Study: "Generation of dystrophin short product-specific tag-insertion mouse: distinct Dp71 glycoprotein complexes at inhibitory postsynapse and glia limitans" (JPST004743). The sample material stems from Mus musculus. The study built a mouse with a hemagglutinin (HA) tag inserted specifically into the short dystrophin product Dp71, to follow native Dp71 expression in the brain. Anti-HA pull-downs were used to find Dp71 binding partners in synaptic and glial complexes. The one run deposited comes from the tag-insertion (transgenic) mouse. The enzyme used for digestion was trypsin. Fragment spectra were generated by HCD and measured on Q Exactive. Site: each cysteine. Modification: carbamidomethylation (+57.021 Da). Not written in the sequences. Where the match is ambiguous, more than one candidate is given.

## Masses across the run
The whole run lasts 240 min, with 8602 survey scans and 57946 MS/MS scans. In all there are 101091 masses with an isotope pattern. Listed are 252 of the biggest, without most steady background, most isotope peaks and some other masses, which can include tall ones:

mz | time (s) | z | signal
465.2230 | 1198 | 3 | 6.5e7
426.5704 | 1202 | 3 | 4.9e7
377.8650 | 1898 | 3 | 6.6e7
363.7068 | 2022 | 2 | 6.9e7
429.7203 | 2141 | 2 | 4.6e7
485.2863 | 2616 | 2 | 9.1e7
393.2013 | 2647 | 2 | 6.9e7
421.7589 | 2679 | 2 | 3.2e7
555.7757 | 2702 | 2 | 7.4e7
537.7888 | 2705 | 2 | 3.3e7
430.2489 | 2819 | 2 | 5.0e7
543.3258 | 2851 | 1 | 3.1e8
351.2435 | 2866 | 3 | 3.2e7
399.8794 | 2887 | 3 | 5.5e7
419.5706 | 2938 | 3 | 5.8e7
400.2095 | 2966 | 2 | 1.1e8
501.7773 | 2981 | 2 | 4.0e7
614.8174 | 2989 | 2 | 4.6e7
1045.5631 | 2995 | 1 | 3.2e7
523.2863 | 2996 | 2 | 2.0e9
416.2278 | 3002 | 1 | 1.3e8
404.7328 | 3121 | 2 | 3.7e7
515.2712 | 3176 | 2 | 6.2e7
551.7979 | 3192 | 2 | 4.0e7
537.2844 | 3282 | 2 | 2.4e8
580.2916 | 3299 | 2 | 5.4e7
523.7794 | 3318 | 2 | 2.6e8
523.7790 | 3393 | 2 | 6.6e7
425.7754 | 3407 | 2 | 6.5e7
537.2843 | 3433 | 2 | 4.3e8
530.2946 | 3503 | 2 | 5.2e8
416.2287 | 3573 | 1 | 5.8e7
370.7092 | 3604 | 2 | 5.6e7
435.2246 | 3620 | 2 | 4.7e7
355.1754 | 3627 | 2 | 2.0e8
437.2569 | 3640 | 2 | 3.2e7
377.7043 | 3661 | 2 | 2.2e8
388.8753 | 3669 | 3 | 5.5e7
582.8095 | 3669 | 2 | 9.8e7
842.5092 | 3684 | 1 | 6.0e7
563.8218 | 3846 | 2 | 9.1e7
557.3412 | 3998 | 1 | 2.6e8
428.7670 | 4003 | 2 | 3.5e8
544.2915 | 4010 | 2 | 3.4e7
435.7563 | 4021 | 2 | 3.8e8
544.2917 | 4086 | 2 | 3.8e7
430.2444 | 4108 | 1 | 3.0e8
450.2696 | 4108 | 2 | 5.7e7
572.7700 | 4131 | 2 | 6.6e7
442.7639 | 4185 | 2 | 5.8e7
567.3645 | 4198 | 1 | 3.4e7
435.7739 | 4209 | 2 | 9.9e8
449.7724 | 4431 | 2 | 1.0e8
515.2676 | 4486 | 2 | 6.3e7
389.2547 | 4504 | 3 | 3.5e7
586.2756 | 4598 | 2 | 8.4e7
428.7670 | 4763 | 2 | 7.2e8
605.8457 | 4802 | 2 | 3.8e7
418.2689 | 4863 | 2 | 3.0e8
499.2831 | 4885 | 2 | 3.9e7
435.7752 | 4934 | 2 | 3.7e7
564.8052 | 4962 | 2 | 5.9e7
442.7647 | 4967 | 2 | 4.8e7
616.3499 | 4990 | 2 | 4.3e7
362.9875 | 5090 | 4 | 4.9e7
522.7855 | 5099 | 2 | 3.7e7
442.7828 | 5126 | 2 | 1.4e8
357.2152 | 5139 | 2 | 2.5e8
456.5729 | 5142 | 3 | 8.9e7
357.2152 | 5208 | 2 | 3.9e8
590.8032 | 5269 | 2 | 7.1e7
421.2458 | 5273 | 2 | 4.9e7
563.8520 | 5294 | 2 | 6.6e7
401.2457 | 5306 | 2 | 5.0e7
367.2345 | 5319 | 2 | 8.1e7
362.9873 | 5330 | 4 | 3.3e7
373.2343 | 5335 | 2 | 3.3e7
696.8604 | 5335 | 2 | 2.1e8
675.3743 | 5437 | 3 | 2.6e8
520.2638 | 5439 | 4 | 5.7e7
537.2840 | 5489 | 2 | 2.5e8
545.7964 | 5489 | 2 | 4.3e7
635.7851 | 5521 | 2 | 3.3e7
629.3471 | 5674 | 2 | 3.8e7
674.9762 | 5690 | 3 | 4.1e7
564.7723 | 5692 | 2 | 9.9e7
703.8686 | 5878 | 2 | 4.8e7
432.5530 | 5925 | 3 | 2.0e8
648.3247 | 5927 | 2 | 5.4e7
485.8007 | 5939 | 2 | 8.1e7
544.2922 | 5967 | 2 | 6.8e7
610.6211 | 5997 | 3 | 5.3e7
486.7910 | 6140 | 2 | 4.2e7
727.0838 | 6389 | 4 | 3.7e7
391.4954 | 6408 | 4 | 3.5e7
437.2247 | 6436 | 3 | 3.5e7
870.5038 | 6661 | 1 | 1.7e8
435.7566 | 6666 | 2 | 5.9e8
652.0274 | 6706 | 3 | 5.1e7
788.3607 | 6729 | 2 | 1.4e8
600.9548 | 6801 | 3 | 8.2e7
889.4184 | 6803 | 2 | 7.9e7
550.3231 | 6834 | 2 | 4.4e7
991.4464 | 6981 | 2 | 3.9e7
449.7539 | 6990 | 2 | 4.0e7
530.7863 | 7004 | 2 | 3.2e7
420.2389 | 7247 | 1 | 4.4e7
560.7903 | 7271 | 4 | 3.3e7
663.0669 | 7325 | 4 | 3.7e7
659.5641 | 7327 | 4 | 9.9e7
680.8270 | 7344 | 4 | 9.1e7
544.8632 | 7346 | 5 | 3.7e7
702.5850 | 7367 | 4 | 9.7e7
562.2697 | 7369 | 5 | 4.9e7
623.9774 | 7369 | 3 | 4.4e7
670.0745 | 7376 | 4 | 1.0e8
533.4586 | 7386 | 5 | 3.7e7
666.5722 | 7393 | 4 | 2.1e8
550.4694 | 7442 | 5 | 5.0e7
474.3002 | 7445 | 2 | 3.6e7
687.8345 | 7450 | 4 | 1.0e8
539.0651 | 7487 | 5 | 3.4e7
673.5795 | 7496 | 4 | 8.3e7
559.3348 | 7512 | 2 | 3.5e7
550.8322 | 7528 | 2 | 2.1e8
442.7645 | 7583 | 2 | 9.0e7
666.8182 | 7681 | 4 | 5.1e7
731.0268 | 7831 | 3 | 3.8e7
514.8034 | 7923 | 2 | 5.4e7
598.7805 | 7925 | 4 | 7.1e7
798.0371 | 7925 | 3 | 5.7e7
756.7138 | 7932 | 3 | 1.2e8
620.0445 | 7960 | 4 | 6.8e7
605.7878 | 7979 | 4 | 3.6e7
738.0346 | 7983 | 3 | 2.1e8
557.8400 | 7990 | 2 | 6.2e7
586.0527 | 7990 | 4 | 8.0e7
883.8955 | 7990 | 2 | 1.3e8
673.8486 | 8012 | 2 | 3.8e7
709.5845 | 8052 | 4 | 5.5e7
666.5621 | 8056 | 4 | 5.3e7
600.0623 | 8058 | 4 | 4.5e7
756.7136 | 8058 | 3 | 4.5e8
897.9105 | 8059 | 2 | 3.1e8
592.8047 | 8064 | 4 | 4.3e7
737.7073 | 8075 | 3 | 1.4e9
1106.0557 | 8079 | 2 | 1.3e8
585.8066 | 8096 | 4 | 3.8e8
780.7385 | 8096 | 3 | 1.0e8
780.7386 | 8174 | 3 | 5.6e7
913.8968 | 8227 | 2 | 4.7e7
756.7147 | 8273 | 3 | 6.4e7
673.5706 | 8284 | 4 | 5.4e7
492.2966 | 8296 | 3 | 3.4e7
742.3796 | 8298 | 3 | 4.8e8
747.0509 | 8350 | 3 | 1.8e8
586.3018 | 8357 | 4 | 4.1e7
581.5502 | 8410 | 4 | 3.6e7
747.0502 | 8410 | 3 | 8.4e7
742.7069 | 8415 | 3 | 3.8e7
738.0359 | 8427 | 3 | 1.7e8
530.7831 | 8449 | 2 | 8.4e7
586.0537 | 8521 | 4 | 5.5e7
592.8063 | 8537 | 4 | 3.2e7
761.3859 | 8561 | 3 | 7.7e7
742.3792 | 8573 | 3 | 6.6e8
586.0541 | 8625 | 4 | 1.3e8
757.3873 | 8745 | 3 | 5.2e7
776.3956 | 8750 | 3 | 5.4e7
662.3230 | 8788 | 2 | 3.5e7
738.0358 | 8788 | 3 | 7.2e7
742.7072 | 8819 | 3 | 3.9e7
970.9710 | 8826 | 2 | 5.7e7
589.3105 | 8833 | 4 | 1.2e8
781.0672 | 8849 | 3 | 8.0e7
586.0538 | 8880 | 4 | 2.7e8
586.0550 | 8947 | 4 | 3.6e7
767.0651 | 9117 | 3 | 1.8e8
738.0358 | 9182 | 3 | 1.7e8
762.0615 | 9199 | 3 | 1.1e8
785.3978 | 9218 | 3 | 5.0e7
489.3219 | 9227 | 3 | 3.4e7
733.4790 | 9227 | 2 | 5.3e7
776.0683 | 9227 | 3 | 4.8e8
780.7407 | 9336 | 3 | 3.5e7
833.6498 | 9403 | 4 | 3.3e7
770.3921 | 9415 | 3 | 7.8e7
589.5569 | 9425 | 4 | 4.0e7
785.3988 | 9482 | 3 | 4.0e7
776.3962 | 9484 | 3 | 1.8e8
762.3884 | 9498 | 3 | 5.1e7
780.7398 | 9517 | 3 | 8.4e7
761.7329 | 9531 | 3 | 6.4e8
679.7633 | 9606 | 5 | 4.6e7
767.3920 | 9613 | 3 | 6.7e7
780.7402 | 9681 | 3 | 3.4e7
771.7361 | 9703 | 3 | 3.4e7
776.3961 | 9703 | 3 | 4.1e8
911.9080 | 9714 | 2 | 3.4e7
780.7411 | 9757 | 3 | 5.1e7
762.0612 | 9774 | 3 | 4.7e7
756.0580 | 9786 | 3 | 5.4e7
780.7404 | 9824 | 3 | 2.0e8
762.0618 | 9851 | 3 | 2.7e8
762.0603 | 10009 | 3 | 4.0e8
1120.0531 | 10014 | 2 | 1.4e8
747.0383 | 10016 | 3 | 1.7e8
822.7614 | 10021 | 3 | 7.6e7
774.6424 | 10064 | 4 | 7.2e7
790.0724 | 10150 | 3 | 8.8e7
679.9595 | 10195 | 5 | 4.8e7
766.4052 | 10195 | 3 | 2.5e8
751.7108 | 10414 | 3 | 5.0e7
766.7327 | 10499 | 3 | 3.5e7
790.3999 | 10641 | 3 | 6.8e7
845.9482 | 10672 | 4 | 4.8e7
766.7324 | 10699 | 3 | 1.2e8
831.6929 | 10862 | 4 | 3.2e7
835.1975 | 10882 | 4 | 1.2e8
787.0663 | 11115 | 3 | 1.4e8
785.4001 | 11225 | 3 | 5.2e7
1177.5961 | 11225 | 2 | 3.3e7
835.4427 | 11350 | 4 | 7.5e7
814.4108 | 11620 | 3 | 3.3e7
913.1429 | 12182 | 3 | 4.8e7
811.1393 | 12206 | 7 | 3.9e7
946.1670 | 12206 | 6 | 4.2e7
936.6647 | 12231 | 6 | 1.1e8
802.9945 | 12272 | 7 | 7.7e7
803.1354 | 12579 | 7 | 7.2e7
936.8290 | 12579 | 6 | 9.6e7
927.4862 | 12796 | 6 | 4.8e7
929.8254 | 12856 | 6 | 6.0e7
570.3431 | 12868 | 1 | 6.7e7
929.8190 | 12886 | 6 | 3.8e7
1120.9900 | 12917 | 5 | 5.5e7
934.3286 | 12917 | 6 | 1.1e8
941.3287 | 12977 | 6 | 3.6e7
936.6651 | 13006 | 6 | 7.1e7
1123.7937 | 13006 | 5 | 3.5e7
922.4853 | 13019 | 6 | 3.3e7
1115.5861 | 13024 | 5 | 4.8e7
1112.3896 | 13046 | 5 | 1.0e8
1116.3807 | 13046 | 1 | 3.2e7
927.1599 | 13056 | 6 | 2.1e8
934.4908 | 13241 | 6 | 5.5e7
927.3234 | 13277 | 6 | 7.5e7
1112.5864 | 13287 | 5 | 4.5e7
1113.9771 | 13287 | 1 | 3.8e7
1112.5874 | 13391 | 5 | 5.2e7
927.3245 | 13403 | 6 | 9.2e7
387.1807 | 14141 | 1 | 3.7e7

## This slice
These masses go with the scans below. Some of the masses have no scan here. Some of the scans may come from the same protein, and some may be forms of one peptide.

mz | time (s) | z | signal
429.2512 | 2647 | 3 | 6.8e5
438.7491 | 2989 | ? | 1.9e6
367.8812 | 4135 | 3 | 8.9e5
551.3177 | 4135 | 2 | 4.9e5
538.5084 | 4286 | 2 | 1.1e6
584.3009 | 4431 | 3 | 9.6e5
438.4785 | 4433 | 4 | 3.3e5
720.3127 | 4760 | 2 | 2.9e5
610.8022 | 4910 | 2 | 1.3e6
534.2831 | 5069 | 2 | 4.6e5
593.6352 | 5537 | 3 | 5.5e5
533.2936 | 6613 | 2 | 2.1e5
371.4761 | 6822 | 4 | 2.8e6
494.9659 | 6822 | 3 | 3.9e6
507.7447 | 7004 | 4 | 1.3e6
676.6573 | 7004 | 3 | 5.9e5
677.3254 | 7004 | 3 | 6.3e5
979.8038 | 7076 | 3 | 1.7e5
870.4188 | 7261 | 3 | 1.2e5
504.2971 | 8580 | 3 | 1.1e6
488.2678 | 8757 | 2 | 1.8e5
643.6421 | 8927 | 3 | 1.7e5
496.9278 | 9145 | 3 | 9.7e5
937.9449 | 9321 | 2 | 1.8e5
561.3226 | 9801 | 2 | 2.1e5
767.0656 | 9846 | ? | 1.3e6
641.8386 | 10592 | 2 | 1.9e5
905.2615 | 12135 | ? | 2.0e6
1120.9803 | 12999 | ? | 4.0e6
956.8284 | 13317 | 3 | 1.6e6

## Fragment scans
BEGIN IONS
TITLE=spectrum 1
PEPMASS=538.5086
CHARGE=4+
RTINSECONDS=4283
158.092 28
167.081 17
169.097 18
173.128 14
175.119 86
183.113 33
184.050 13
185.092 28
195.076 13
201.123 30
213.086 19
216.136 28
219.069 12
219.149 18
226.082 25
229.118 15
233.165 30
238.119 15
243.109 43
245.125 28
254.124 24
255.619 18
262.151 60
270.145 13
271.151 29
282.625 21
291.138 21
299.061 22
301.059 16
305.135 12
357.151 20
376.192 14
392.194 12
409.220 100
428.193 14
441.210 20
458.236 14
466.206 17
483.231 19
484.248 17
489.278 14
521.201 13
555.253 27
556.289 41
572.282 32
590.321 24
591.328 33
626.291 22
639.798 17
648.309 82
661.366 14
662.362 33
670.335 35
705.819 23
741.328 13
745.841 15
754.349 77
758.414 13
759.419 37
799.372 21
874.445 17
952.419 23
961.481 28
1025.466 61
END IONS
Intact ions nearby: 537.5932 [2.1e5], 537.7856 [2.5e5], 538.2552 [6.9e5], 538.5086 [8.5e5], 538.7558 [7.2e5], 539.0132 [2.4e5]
Peak labels: 409.220 y3; 175.119 y1; 648.309 y10²⁺; 754.349 y12²⁺; 1025.466 y8; 262.151 y2; 243.109 internal-NQ; 556.289 y4; 670.335 y5; 572.282 b5; 271.151 internal-NR; 245.125 y2-NH3; 158.092 y1-NH3; 216.136 b2; 185.092 internal-PD-CO; 555.253 b5-NH3; 705.819 y11²⁺; 952.419 b9-NH3; 626.291 b6-NH3; 799.372 y6; 441.210 b4-NH3; 357.151 internal-NQN; 483.231 internal-PDNR; 213.086 internal-PD; 169.097 internal-AP; 639.798 y10-NH3²⁺; 745.841 y12-NH3²⁺; 458.236 b4; 392.194 y3-NH3
Hits: {"SKNQNAPDNRPEENFFSR as its M+1 isotope": 0.99}

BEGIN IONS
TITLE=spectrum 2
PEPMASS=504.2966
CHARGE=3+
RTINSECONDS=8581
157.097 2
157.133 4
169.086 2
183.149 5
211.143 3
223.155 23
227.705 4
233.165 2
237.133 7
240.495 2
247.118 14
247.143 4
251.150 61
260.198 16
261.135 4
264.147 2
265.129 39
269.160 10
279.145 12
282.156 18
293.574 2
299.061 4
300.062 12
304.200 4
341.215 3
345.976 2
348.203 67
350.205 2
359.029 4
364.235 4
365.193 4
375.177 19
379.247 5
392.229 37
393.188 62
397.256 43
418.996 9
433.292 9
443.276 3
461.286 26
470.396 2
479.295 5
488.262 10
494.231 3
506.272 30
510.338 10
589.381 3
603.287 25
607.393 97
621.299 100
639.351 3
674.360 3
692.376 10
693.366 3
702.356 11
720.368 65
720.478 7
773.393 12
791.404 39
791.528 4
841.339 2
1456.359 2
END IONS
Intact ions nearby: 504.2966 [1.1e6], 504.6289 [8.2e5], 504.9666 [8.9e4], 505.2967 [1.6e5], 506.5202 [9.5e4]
Peak labels: 621.299 b5; 607.393 y5; 348.203 internal-PLH; 720.368 b6; 393.188 b3; 251.150 internal-LH; 397.256 y3; 791.404 b7; 265.129 b2; 506.272 b4; 461.286 internal-IPLH; 603.287 b5-H2O; 223.155 internal-LH-CO; 375.177 b3-H2O; 260.198 y2; 247.118 b2-H2O; 773.393 b7-H2O; 702.356 b6-H2O; 510.338 y4; 488.262 b4-H2O; 692.376 a6; 237.133 a2; 720.478 y6; 183.149 internal-IP-CO; 379.247 y3-H2O; 365.193 a3; 364.235 internal-LHL; 304.200 y5²⁺; 211.143 internal-IP
Hits: {"(+27.99)-VHQLDVAIPLHLK": 0.90}

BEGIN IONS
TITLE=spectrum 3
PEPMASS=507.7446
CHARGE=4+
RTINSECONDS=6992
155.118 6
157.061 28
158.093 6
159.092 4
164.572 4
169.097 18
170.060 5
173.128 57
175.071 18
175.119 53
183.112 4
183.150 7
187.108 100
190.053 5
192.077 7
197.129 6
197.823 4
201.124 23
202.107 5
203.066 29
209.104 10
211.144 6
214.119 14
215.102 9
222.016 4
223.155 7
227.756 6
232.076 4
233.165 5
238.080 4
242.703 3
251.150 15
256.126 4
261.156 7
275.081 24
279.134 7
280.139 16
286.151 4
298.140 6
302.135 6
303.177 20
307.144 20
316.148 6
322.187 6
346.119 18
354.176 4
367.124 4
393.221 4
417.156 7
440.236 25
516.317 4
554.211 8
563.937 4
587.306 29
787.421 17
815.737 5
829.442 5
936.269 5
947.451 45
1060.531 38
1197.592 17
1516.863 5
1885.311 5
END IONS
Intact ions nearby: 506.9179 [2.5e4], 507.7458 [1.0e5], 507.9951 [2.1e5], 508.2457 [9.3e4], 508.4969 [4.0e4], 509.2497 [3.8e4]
Peak labels: 187.108 internal-DV-CO; 173.128 a2; 175.119 y1; 947.451 y7; 1060.531 y8; 587.306 y4; 203.066 internal-SD; 440.236 y3; 275.081 internal-NC; 201.124 b2; 303.177 y2; 346.119 internal-NCA; 175.071 internal-SD-CO; 787.421 y6; 1197.592 y9; 280.139 internal-AAH; 251.150 internal-HL; 214.119 internal-VN; 209.104 internal-AH; 215.102 internal-DV; 223.155 internal-HL-CO; 417.156 internal-NCAA; 316.148 b3; 298.140 b3-H2O; 322.187 internal-AHL; 302.135 internal-SDV; 158.093 y1-NH3; 183.112 b2-H2O; 393.221 internal-AAHL; 286.151 y2-NH3; 232.076 internal-CA
Hits: {"LSDVNCAAHLCSLFHQR": 0.99}

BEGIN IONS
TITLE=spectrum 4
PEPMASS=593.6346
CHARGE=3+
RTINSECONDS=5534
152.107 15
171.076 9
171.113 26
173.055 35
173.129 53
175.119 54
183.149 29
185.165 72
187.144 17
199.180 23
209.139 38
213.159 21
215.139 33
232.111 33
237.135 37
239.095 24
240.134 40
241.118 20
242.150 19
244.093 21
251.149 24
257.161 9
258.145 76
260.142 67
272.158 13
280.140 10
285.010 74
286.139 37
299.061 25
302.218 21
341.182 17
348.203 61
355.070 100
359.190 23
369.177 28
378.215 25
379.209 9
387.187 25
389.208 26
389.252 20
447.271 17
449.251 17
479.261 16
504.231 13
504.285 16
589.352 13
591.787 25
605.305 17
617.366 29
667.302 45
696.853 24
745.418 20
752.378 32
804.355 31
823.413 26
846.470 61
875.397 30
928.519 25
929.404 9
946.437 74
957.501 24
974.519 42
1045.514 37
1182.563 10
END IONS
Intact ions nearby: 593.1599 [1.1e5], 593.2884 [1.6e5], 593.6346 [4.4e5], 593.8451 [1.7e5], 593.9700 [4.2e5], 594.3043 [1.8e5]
Peak labels: 258.145 a3; 946.437 y8; 348.203 internal-PLH; 667.302 y5; 1045.514 y9; 286.139 b3; 173.055 b2; 804.355 y6; 875.397 y7; 369.177 b4-H2O; 387.187 b4; 591.787 y10²⁺; 696.853 y12²⁺; 359.190 a4; 242.150 internal-VAA; 447.271 internal-PLHV; 449.251 internal-TPLH; 479.261 b10-H2O²⁺; 272.158 internal-GLT; 280.140 internal-AAH; 1182.563 y10; 929.404 y8-NH3; 257.161 y2-H2O; 379.209 internal-HVAA
Hits: {"(+27.99)-SGLTPLHVAAHYDNQK": 0.55, "S(+27.99)GLTPLHVAAHYDNQK": 0.30}
These differ only in where the modification sits.

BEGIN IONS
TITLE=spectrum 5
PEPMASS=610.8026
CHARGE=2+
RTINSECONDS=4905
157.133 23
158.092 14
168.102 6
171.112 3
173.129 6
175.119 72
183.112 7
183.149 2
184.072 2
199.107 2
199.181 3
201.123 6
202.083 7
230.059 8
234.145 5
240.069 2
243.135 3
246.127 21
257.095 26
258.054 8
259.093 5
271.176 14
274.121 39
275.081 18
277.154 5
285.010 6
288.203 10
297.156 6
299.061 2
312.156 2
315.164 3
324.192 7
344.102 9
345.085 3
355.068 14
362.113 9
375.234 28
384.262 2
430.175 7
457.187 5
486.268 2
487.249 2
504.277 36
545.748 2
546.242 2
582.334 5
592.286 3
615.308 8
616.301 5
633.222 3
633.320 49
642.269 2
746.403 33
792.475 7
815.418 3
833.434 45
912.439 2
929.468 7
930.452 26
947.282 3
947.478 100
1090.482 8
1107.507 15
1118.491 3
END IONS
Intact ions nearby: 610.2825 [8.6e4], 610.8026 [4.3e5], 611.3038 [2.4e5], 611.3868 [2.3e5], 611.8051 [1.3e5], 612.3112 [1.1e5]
Peak labels: 947.478 y8; 175.119 y1; 633.320 y5; 833.434 y7; 274.121 b2; 504.277 y4; 746.403 y6; 375.234 y3; 930.452 y8-NH3; 246.127 a2; 275.081 internal-CN; 1107.507 y9; 158.092 y1-NH3; 271.176 y2-NH3; 288.203 y2; 344.102 internal-CNS-H2O; 362.113 internal-CNS; 615.308 y5-H2O; 1090.482 y9-NH3; 183.112 internal-SL-H2O; 202.083 internal-NS; 929.468 y8-H2O; 173.129 internal-SL-CO; 201.123 internal-SL; 297.156 internal-NSL-H2O; 259.093 internal-EE; 457.187 b4-H2O; 243.135 internal-LE; 315.164 internal-NSL; 815.418 y7-H2O; 486.268 y4-H2O; 184.072 internal-NS-H2O; 545.748 y9-NH3²⁺; 487.249 y4-NH3
Hits: {"LCNSLEESIR": 0.99}

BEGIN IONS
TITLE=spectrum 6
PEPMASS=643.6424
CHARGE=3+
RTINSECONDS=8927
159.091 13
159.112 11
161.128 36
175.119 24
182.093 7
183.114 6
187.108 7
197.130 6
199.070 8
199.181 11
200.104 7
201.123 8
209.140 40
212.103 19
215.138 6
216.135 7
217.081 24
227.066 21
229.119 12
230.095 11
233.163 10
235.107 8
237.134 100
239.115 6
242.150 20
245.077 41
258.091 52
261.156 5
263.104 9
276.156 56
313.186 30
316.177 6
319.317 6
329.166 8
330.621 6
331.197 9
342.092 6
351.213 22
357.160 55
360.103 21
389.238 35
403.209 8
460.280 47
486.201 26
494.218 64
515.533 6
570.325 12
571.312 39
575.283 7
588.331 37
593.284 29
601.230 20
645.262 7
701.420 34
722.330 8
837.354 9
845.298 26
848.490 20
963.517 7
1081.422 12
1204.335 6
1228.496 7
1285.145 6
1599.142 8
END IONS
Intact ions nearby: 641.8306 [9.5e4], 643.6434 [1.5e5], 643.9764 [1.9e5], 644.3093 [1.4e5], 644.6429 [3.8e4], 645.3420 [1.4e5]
Peak labels: no ion series assigned
Hits: unknown

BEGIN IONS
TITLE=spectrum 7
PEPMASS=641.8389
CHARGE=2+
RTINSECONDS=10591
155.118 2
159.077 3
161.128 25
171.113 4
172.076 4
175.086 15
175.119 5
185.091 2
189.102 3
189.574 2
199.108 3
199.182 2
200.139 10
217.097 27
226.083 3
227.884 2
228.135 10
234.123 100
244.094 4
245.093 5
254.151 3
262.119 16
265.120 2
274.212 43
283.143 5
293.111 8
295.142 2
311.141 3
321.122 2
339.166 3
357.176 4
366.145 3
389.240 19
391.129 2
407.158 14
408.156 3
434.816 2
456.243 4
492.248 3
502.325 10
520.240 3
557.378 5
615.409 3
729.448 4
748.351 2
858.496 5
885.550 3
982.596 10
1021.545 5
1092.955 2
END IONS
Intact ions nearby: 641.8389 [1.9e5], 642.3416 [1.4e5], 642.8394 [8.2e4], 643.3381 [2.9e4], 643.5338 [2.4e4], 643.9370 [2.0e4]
Peak labels: no ion series assigned
Hits: no peptide assigned

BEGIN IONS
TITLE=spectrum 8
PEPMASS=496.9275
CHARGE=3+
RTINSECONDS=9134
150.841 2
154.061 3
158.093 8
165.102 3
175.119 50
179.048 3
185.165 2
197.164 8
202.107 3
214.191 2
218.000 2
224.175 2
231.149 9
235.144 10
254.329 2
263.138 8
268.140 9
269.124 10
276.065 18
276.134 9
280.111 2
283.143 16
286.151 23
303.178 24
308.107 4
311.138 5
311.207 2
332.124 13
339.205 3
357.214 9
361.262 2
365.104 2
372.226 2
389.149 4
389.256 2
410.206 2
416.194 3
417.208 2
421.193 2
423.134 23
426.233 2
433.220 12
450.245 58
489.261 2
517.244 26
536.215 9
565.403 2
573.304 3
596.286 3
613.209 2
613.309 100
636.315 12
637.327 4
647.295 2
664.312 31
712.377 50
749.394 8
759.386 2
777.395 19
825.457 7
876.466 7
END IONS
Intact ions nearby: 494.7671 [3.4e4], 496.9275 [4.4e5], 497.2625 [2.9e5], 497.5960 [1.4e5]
Peak labels: 613.309 y4; 450.245 y3; 712.377 y5; 175.119 y1; 664.312 b5; 517.244 b4; 303.178 y2; 286.151 y2-NH3; 423.134 internal-DCF; 777.395 b6; 276.065 internal-DC; 283.143 internal-YF-CO; 636.315 a5; 433.220 y3-NH3; 235.144 internal-VY-CO; 357.214 b3; 276.134 internal-FQ; 536.215 internal-LDCF; 158.093 y1-NH3; 263.138 internal-VY; 825.457 y6; 876.466 b7; 311.138 internal-YF; 308.107 internal-CF; 389.149 internal-LDC; 339.205 b3-H2O; 596.286 y4-NH3; 214.191 a2; 280.111 internal-CF-CO; 421.193 internal-CFL; 759.386 b6-H2O; 224.175 b2-H2O; 410.206 internal-VYF
Hits: {"KLDCFLVYFQR": 0.99}

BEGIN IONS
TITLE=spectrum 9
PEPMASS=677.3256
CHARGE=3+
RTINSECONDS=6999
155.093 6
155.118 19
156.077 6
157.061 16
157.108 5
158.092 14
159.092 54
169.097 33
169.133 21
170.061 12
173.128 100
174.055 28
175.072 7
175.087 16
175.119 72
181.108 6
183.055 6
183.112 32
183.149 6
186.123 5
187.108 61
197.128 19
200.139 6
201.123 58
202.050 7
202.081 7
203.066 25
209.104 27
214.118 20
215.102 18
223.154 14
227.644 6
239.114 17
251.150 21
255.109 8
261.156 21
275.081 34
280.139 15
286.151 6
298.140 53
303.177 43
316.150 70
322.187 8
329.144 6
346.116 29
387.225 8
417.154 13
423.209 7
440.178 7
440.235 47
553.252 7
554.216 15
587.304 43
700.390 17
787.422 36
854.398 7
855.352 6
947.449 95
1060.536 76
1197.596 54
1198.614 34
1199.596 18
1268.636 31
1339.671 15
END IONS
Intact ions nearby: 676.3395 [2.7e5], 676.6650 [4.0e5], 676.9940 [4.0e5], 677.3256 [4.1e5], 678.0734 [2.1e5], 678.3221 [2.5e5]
Peak labels: 173.128 a2; 947.449 y7; 1060.536 y8; 175.119 y1; 316.150 b3; 187.108 internal-DV-CO; 201.123 b2; 1197.596 y9; 298.140 b3-H2O; 440.235 y3; 587.304 y4; 303.177 y2; 787.422 y6; 275.081 internal-NC; 183.112 b2-H2O; 1268.636 y10; 346.116 internal-NCA; 209.104 internal-AH; 203.066 internal-SD; 251.150 internal-HL; 214.118 internal-VN; 215.102 internal-DV; 700.390 y5; 280.139 internal-AAH; 1339.671 y11; 223.154 internal-HL-CO; 158.092 y1-NH3; 417.154 internal-NCAA; 322.187 internal-AHL; 423.209 y3-NH3; 175.072 internal-SD-CO; 854.398 b15-H2O²⁺; 181.108 internal-AH-CO; 329.144 internal-DVN; 286.151 y2-NH3; 157.108 y1-H2O; 186.123 internal-VN-CO
Hits: {"LSDVNCAAHLCSLFHQR as its M+2 isotope": 0.98}

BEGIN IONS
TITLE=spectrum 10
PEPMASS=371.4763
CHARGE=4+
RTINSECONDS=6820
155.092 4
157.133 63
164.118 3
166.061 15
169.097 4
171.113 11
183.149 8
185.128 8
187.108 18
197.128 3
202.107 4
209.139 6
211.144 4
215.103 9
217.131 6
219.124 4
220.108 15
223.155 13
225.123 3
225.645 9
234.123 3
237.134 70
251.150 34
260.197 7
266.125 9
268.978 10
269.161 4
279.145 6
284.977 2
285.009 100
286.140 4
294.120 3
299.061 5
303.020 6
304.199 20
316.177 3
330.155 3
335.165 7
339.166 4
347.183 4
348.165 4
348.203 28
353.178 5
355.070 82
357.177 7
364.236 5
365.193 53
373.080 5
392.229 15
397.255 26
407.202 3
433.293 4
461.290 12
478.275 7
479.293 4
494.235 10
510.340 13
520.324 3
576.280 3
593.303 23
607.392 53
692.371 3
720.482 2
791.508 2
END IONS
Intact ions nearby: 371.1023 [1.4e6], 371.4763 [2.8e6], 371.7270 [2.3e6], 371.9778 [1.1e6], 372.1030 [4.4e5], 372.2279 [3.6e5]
Relative to scan 2, this peptide measures about 27.99 Da lighter. Recurring here: that scan's y2, y3, y4, y5, y5²⁺ and y6. Moved by the same mass: scan 2's b2 to 237.134, b3 to 365.193, b4 to 478.275, b5 to 593.303, b6 to 692.371.
Peak labels: 237.134 b2; 607.392 y5; 365.193 b3; 348.203 internal-PLH; 397.255 y3; 593.303 b5; 304.199 y5²⁺; 510.340 y4; 494.235 internal-HQLD; 260.197 y2; 478.275 b4; 357.177 internal-QLD; 209.139 a2; 364.236 internal-LHL; 219.124 b2-H2O; 348.165 b3-NH3; 286.140 internal-DVA; 347.183 b3-H2O; 692.371 b6; 576.280 b5-NH3; 791.508 y7; 720.482 y6
Hits: {"VHQLDVAIPLHLK": 0.99}

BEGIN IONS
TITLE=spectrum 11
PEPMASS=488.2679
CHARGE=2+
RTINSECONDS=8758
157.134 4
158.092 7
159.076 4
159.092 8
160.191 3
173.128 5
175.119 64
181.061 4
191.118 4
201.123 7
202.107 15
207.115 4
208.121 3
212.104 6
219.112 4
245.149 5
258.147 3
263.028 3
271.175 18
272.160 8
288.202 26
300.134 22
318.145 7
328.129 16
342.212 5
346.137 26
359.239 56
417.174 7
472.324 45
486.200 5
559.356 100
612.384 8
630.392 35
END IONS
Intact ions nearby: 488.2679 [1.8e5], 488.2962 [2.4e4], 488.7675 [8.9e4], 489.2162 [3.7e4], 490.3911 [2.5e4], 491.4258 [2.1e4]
Peak labels: 559.356 y5; 175.119 y1; 359.239 y3; 472.324 y4; 630.392 y6; 288.202 y2; 346.137 b3; 271.175 y2-NH3; 328.129 b3-H2O; 272.160 internal-ASL; 612.384 y6-H2O; 158.092 y1-NH3; 318.145 a3; 201.123 internal-SL; 417.174 b4; 173.128 internal-SL-CO; 486.200 b5-H2O; 342.212 y3-NH3; 181.061 b2-H2O; 219.112 internal-FA; 159.076 internal-AS; 191.118 internal-FA-CO
Hits: {"(-17.03)-QSFASLALR": 0.99}

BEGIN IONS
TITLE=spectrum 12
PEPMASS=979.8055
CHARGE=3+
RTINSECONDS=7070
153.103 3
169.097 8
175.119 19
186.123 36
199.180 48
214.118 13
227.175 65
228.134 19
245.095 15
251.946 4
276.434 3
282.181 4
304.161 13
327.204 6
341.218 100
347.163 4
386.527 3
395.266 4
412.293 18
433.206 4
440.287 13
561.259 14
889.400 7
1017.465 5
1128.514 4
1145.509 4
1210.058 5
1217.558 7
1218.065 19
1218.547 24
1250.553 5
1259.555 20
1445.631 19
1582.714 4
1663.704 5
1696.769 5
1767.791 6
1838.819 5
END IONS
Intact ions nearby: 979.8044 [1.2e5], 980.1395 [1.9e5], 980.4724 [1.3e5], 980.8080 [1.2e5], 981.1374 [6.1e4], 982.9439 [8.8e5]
Peak labels: 341.218 b3; 227.175 b2; 199.180 a2; 186.123 internal-NV-CO; 1259.555 y10; 175.119 y1; 1445.631 y11; 228.134 internal-LN; 412.293 a4; 245.095 internal-PM(+15.99); 561.259 y4; 214.118 internal-NV; 440.287 b4; 304.161 y2; 889.400 y7; 1767.791 y14; 327.204 internal-LNV; 1017.465 y8; 1696.769 y13; 1838.819 y15; 1582.714 y12; 1145.509 y9; 433.206 y3; 1128.514 y9-NH3
Hits: {"ILNVPM(+15.99)SSQLAANHWNQQQAEQEER": 0.99}

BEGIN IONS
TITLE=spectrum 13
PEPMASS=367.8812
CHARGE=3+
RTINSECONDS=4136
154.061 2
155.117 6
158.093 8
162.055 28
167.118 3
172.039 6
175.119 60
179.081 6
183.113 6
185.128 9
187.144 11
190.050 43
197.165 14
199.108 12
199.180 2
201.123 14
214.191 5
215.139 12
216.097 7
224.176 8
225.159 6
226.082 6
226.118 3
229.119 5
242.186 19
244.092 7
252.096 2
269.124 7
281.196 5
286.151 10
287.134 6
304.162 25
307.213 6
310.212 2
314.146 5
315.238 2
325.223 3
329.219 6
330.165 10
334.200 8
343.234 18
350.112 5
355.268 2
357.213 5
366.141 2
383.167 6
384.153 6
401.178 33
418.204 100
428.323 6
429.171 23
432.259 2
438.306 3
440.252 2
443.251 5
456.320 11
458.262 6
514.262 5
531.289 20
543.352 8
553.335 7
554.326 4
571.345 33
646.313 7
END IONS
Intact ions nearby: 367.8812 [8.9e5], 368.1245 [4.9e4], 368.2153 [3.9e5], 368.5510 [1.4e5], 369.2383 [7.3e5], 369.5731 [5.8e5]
Peak labels: 418.204 y3; 175.119 y1; 571.345 b5; 401.178 y3-NH3; 304.162 y2; 531.289 y4; 242.186 b2; 343.234 b3; 201.123 internal-LD-CO; 215.139 internal-LT; 456.320 b4; 187.144 internal-LT-CO; 330.165 internal-TLD; 286.151 y2-H2O; 543.352 a5; 158.093 y1-NH3; 224.176 b2-H2O; 216.097 internal-NE-CO; 646.313 y5; 553.335 b5-H2O; 244.092 internal-NE; 225.159 b2-NH3; 287.134 y2-NH3; 428.323 a4; 226.082 internal-NE-H2O; 229.119 internal-LD; 514.262 y4-NH3; 443.251 internal-LTLD; 214.191 a2; 325.223 b3-H2O; 438.306 b4-H2O; 315.238 a3
Hits: {"KLTLDINER": 0.99}

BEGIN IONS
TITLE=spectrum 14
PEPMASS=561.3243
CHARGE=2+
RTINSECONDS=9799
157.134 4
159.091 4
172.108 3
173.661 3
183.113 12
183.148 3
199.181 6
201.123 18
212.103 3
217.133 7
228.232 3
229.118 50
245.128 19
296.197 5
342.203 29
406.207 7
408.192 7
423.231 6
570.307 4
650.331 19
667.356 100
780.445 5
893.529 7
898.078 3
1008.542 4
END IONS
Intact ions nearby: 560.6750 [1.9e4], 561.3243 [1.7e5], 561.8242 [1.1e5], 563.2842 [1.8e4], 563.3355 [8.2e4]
Peak labels: 667.356 y5; 229.118 b2; 342.203 b3; 650.331 y5-NH3; 245.128 internal-PF; 201.123 a2; 408.192 internal-PFY; 406.207 y3-NH3; 217.133 internal-PF-CO; 893.529 y7; 423.231 y3; 780.445 y6; 1008.542 y8; 570.307 y4; 172.108 y1-NH3
Hits: {"LDLLPFYAR(+14.02)": 0.90}

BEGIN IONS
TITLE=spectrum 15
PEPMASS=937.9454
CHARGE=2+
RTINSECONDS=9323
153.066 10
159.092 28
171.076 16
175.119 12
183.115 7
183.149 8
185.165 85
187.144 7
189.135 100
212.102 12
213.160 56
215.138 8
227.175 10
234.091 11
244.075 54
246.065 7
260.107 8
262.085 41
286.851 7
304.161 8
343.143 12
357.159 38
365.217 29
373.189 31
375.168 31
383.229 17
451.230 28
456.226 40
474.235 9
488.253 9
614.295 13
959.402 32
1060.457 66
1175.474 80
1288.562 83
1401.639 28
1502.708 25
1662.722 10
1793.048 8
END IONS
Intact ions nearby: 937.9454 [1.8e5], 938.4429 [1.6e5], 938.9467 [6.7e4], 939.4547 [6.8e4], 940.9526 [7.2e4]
Peak labels: 189.135 y1; 185.165 a2; 1288.562 y10; 1175.474 y9; 1060.457 y8; 213.160 b2; 244.075 internal-CT-H2O; 262.085 internal-CT; 456.226 b4-H2O; 357.159 internal-CTI-H2O; 959.402 y7; 375.168 internal-CTI; 373.189 b3; 451.230 y3; 1401.639 y11; 1502.708 y12; 614.295 y4; 234.091 internal-CT-CO; 227.175 internal-IL; 1662.722 y13; 474.235 b4; 488.253 internal-CTIL; 304.161 y2; 260.107 internal-VC; 215.138 internal-TI; 187.144 internal-TI-CO
Hits: {"LVCTILDTCGQYFDR(+14.02)": 0.45, "LVCTILDTCGQYFD(+14.02)R": 0.45}
These differ only in where the modification sits.

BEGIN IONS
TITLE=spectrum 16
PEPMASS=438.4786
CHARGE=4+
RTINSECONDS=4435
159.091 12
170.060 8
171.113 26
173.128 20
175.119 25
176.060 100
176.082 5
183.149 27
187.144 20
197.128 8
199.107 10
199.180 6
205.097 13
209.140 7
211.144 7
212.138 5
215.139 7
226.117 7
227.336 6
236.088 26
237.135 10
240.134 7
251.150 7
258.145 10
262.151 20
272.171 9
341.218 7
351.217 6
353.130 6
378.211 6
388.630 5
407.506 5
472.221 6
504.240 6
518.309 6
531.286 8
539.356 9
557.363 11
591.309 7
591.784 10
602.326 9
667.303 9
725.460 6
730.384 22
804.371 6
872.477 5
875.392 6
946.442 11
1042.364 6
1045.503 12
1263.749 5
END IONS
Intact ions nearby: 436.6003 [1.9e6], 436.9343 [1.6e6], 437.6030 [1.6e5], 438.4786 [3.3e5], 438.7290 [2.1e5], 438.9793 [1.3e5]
Peak labels: 1045.503 y9; 946.442 y8; 258.145 b3; 591.784 y10²⁺; 667.303 y5; 240.134 b3-H2O; 875.392 y7; 804.371 y6; 504.240 y4
Hits: {"SGLTPLHVAAHYDNQK": 0.90}

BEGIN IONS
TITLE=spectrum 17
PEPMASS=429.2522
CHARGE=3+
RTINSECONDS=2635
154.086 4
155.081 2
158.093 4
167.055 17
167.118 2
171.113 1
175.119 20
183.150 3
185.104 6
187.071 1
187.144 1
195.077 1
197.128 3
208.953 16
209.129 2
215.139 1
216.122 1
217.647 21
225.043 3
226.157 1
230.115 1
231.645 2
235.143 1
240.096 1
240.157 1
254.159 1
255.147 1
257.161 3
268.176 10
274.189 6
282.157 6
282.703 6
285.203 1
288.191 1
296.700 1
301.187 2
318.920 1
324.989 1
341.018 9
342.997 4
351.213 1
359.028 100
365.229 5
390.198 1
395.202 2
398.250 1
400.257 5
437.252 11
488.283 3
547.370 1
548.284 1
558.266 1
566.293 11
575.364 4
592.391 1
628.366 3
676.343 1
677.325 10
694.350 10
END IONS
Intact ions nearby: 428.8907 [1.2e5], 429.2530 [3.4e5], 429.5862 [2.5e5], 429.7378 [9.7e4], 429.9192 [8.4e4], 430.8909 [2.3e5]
Peak labels: 175.119 y1; 566.293 y4; 437.252 y3; 677.325 y5-NH3; 694.350 y5; 268.176 b2-NH3; 274.189 y2; 365.229 b3-NH3; 158.093 y1-NH3; 575.364 b5-NH3; 257.161 y2-NH3; 231.645 b4-NH3²⁺; 296.700 b5²⁺; 592.391 b5; 676.343 y5-H2O; 288.191 b5-NH3²⁺; 240.157 b4²⁺; 285.203 b2; 548.284 y4-H2O; 351.213 internal-RPP
Hits: {"KRPPLQEYVR": 0.99}

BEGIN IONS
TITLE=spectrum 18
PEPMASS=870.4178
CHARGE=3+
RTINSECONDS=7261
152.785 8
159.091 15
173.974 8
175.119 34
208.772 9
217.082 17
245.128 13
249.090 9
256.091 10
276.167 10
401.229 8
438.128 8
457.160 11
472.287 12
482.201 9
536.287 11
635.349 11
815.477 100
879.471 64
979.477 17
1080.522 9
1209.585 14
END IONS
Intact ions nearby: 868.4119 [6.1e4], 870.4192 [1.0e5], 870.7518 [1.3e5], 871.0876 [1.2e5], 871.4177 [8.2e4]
Peak labels: 815.477 y7-CH4SO; 879.471 y7; 175.119 y1; 979.477 b11; 217.082 internal-ES; 1209.585 b13; 245.128 internal-PF; 472.287 y4-CH4SO; 536.287 y4; 635.349 y5; 276.167 y2; 249.090 internal-TM(+15.99); 1080.522 b12
Hits: {"KGPPLGGGEGETESADTM(+15.99)PFVM(+15.99)LTR": 0.90}

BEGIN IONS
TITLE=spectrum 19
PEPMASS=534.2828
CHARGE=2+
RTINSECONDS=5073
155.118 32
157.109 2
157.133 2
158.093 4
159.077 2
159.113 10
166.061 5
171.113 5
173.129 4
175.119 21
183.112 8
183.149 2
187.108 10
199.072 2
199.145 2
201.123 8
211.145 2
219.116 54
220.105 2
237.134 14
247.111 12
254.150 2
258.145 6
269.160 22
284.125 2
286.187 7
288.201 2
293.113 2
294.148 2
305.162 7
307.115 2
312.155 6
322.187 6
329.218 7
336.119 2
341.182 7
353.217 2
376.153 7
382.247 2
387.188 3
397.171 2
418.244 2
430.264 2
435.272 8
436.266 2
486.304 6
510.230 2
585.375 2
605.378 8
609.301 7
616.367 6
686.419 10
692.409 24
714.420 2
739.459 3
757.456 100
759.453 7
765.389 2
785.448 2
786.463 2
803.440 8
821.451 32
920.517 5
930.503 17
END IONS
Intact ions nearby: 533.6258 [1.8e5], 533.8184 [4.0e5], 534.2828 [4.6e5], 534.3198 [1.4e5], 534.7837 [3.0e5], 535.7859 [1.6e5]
Peak labels: 219.116 a2; 821.451 y7; 692.409 y6; 175.119 y1; 247.111 b2; 183.112 b2-CH4SO; 605.378 y5; 803.440 y7-H2O; 435.272 y3; 305.162 y2-NH3; 376.153 b3; 258.145 internal-SAV; 312.155 b3-CH4SO; 322.187 y2; 920.517 y8; 158.093 y1-NH3; 387.188 internal-VESA; 418.244 y3-NH3; 157.109 y1-H2O
Hits: {"M(+15.99)VESAVIFR": 0.99}

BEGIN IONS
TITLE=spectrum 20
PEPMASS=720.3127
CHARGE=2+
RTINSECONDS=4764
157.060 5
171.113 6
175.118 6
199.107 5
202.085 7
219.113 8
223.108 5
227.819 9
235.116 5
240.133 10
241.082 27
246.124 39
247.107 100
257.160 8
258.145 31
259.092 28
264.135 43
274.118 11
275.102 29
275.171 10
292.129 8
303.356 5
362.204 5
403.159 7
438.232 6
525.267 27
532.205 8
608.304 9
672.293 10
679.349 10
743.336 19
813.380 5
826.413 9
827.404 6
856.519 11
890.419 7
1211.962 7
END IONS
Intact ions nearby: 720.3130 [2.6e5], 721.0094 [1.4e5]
Peak labels: 264.135 a2; 258.145 y2-NH3; 275.102 b2-NH3; 525.267 y4; 743.336 y6; 274.118 b2-H2O; 672.293 y5; 275.171 y2; 608.304 y5-CH4SO; 826.413 y7-CH4SO; 292.129 b2; 257.160 y2-H2O; 532.205 b4-H2O; 890.419 y7; 403.159 b3-H2O; 438.232 y3
Hits: {"QYEEFAM(+15.99)SYQK": 0.99}

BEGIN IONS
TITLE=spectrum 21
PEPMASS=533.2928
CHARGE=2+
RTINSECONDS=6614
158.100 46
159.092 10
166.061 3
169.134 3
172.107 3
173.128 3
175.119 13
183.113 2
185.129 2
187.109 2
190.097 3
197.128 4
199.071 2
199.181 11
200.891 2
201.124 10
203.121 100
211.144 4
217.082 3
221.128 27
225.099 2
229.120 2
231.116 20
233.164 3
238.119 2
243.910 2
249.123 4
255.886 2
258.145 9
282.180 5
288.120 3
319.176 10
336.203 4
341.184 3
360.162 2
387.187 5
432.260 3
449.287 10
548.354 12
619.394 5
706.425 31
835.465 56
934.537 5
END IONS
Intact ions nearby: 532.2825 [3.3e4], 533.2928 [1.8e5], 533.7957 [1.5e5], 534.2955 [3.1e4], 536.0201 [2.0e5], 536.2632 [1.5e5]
Peak labels: 203.121 a2; 835.465 y7; 706.425 y6; 231.116 b2; 548.354 y4; 449.287 y3; 201.124 internal-VE-CO; 319.176 y2-NH3; 258.145 internal-SAV; 387.187 internal-VESA; 934.537 y8; 619.394 y5; 336.203 y2; 432.260 y3-NH3; 172.107 y1-NH3; 288.120 internal-ESA; 217.082 internal-ES; 360.162 b3; 229.120 internal-VE; 199.071 internal-ES-H2O
Hits: {"MVESAVIFR(+14.02)": 0.80}

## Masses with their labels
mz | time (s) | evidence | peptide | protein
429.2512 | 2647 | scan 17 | KRPPLQEYVR | Upf2
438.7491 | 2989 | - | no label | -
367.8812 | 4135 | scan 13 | KLTLDINER | Upf2
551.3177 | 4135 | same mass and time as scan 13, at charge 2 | KLTLDINER | Upf2
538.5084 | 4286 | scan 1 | SKNQNAPDNRPEENFFSR as its M+1 isotope | Upf2
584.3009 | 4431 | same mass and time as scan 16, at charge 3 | SGLTPLHVAAHYDNQK | Ank3
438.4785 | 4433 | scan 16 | SGLTPLHVAAHYDNQK | Ank3
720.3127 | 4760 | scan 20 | QYEEFAM(+15.99)SYQK | Upf2
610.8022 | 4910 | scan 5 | LCNSLEESIR | Upf2
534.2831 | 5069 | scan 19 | M(+15.99)VESAVIFR | Upf2
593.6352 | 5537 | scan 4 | (+27.99)-SGLTPLHVAAHYDNQK (site uncertain) | Ank3
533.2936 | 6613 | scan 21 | MVESAVIFR(+14.02) (uncertain) | Upf2, if the peptide is right
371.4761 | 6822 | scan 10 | VHQLDVAIPLHLK | Upf2
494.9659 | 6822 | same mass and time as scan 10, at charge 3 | VHQLDVAIPLHLK | Upf2
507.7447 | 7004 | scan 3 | LSDVNCAAHLCSLFHQR | Upf2
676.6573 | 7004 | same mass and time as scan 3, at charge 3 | LSDVNCAAHLCSLFHQR | Upf2
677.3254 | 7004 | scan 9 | LSDVNCAAHLCSLFHQR as its M+2 isotope | Upf2
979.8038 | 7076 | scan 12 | ILNVPM(+15.99)SSQLAANHWNQQQAEQEER | Upf2
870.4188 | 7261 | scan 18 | KGPPLGGGEGETESADTM(+15.99)PFVM(+15.99)LTR | Upf2
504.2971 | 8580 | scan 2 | (+27.99)-VHQLDVAIPLHLK | Upf2
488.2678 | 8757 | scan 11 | (-17.03)-QSFASLALR | Ank3
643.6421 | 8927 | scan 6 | no label | -
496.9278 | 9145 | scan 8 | KLDCFLVYFQR | Upf2
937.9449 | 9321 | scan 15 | LVCTILDTCGQYFDR(+14.02) (site uncertain) | Upf2
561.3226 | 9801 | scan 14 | LDLLPFYAR(+14.02) | Upf2
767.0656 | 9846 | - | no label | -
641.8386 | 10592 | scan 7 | no label | -
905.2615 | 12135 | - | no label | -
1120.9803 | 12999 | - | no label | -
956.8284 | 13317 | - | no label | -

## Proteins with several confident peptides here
- Scans 1, 2, 3, 5, 8, 9, 10, 12, 13, 14, 15, 17, 18, 19 and 20: 13 peptides of Regulator of nonsense transcripts 2 (Upf2, A2AT37). These scans cover residues 145-162, 215-231, 397-407, 614-622, 765-774, 881-889, 919-933, 939-949, 987-996, 1132-1144, 1149-1173, 1182-1206 and 1211-1219 of its 1269 residues. Scan 21 may belong here too.
- Scans 4, 11 and 16: 2 peptides of Ankyrin-3 (Ank3, G5E8K5). These scans cover residues 580-595 and 1450-1458 of its 1961 residues.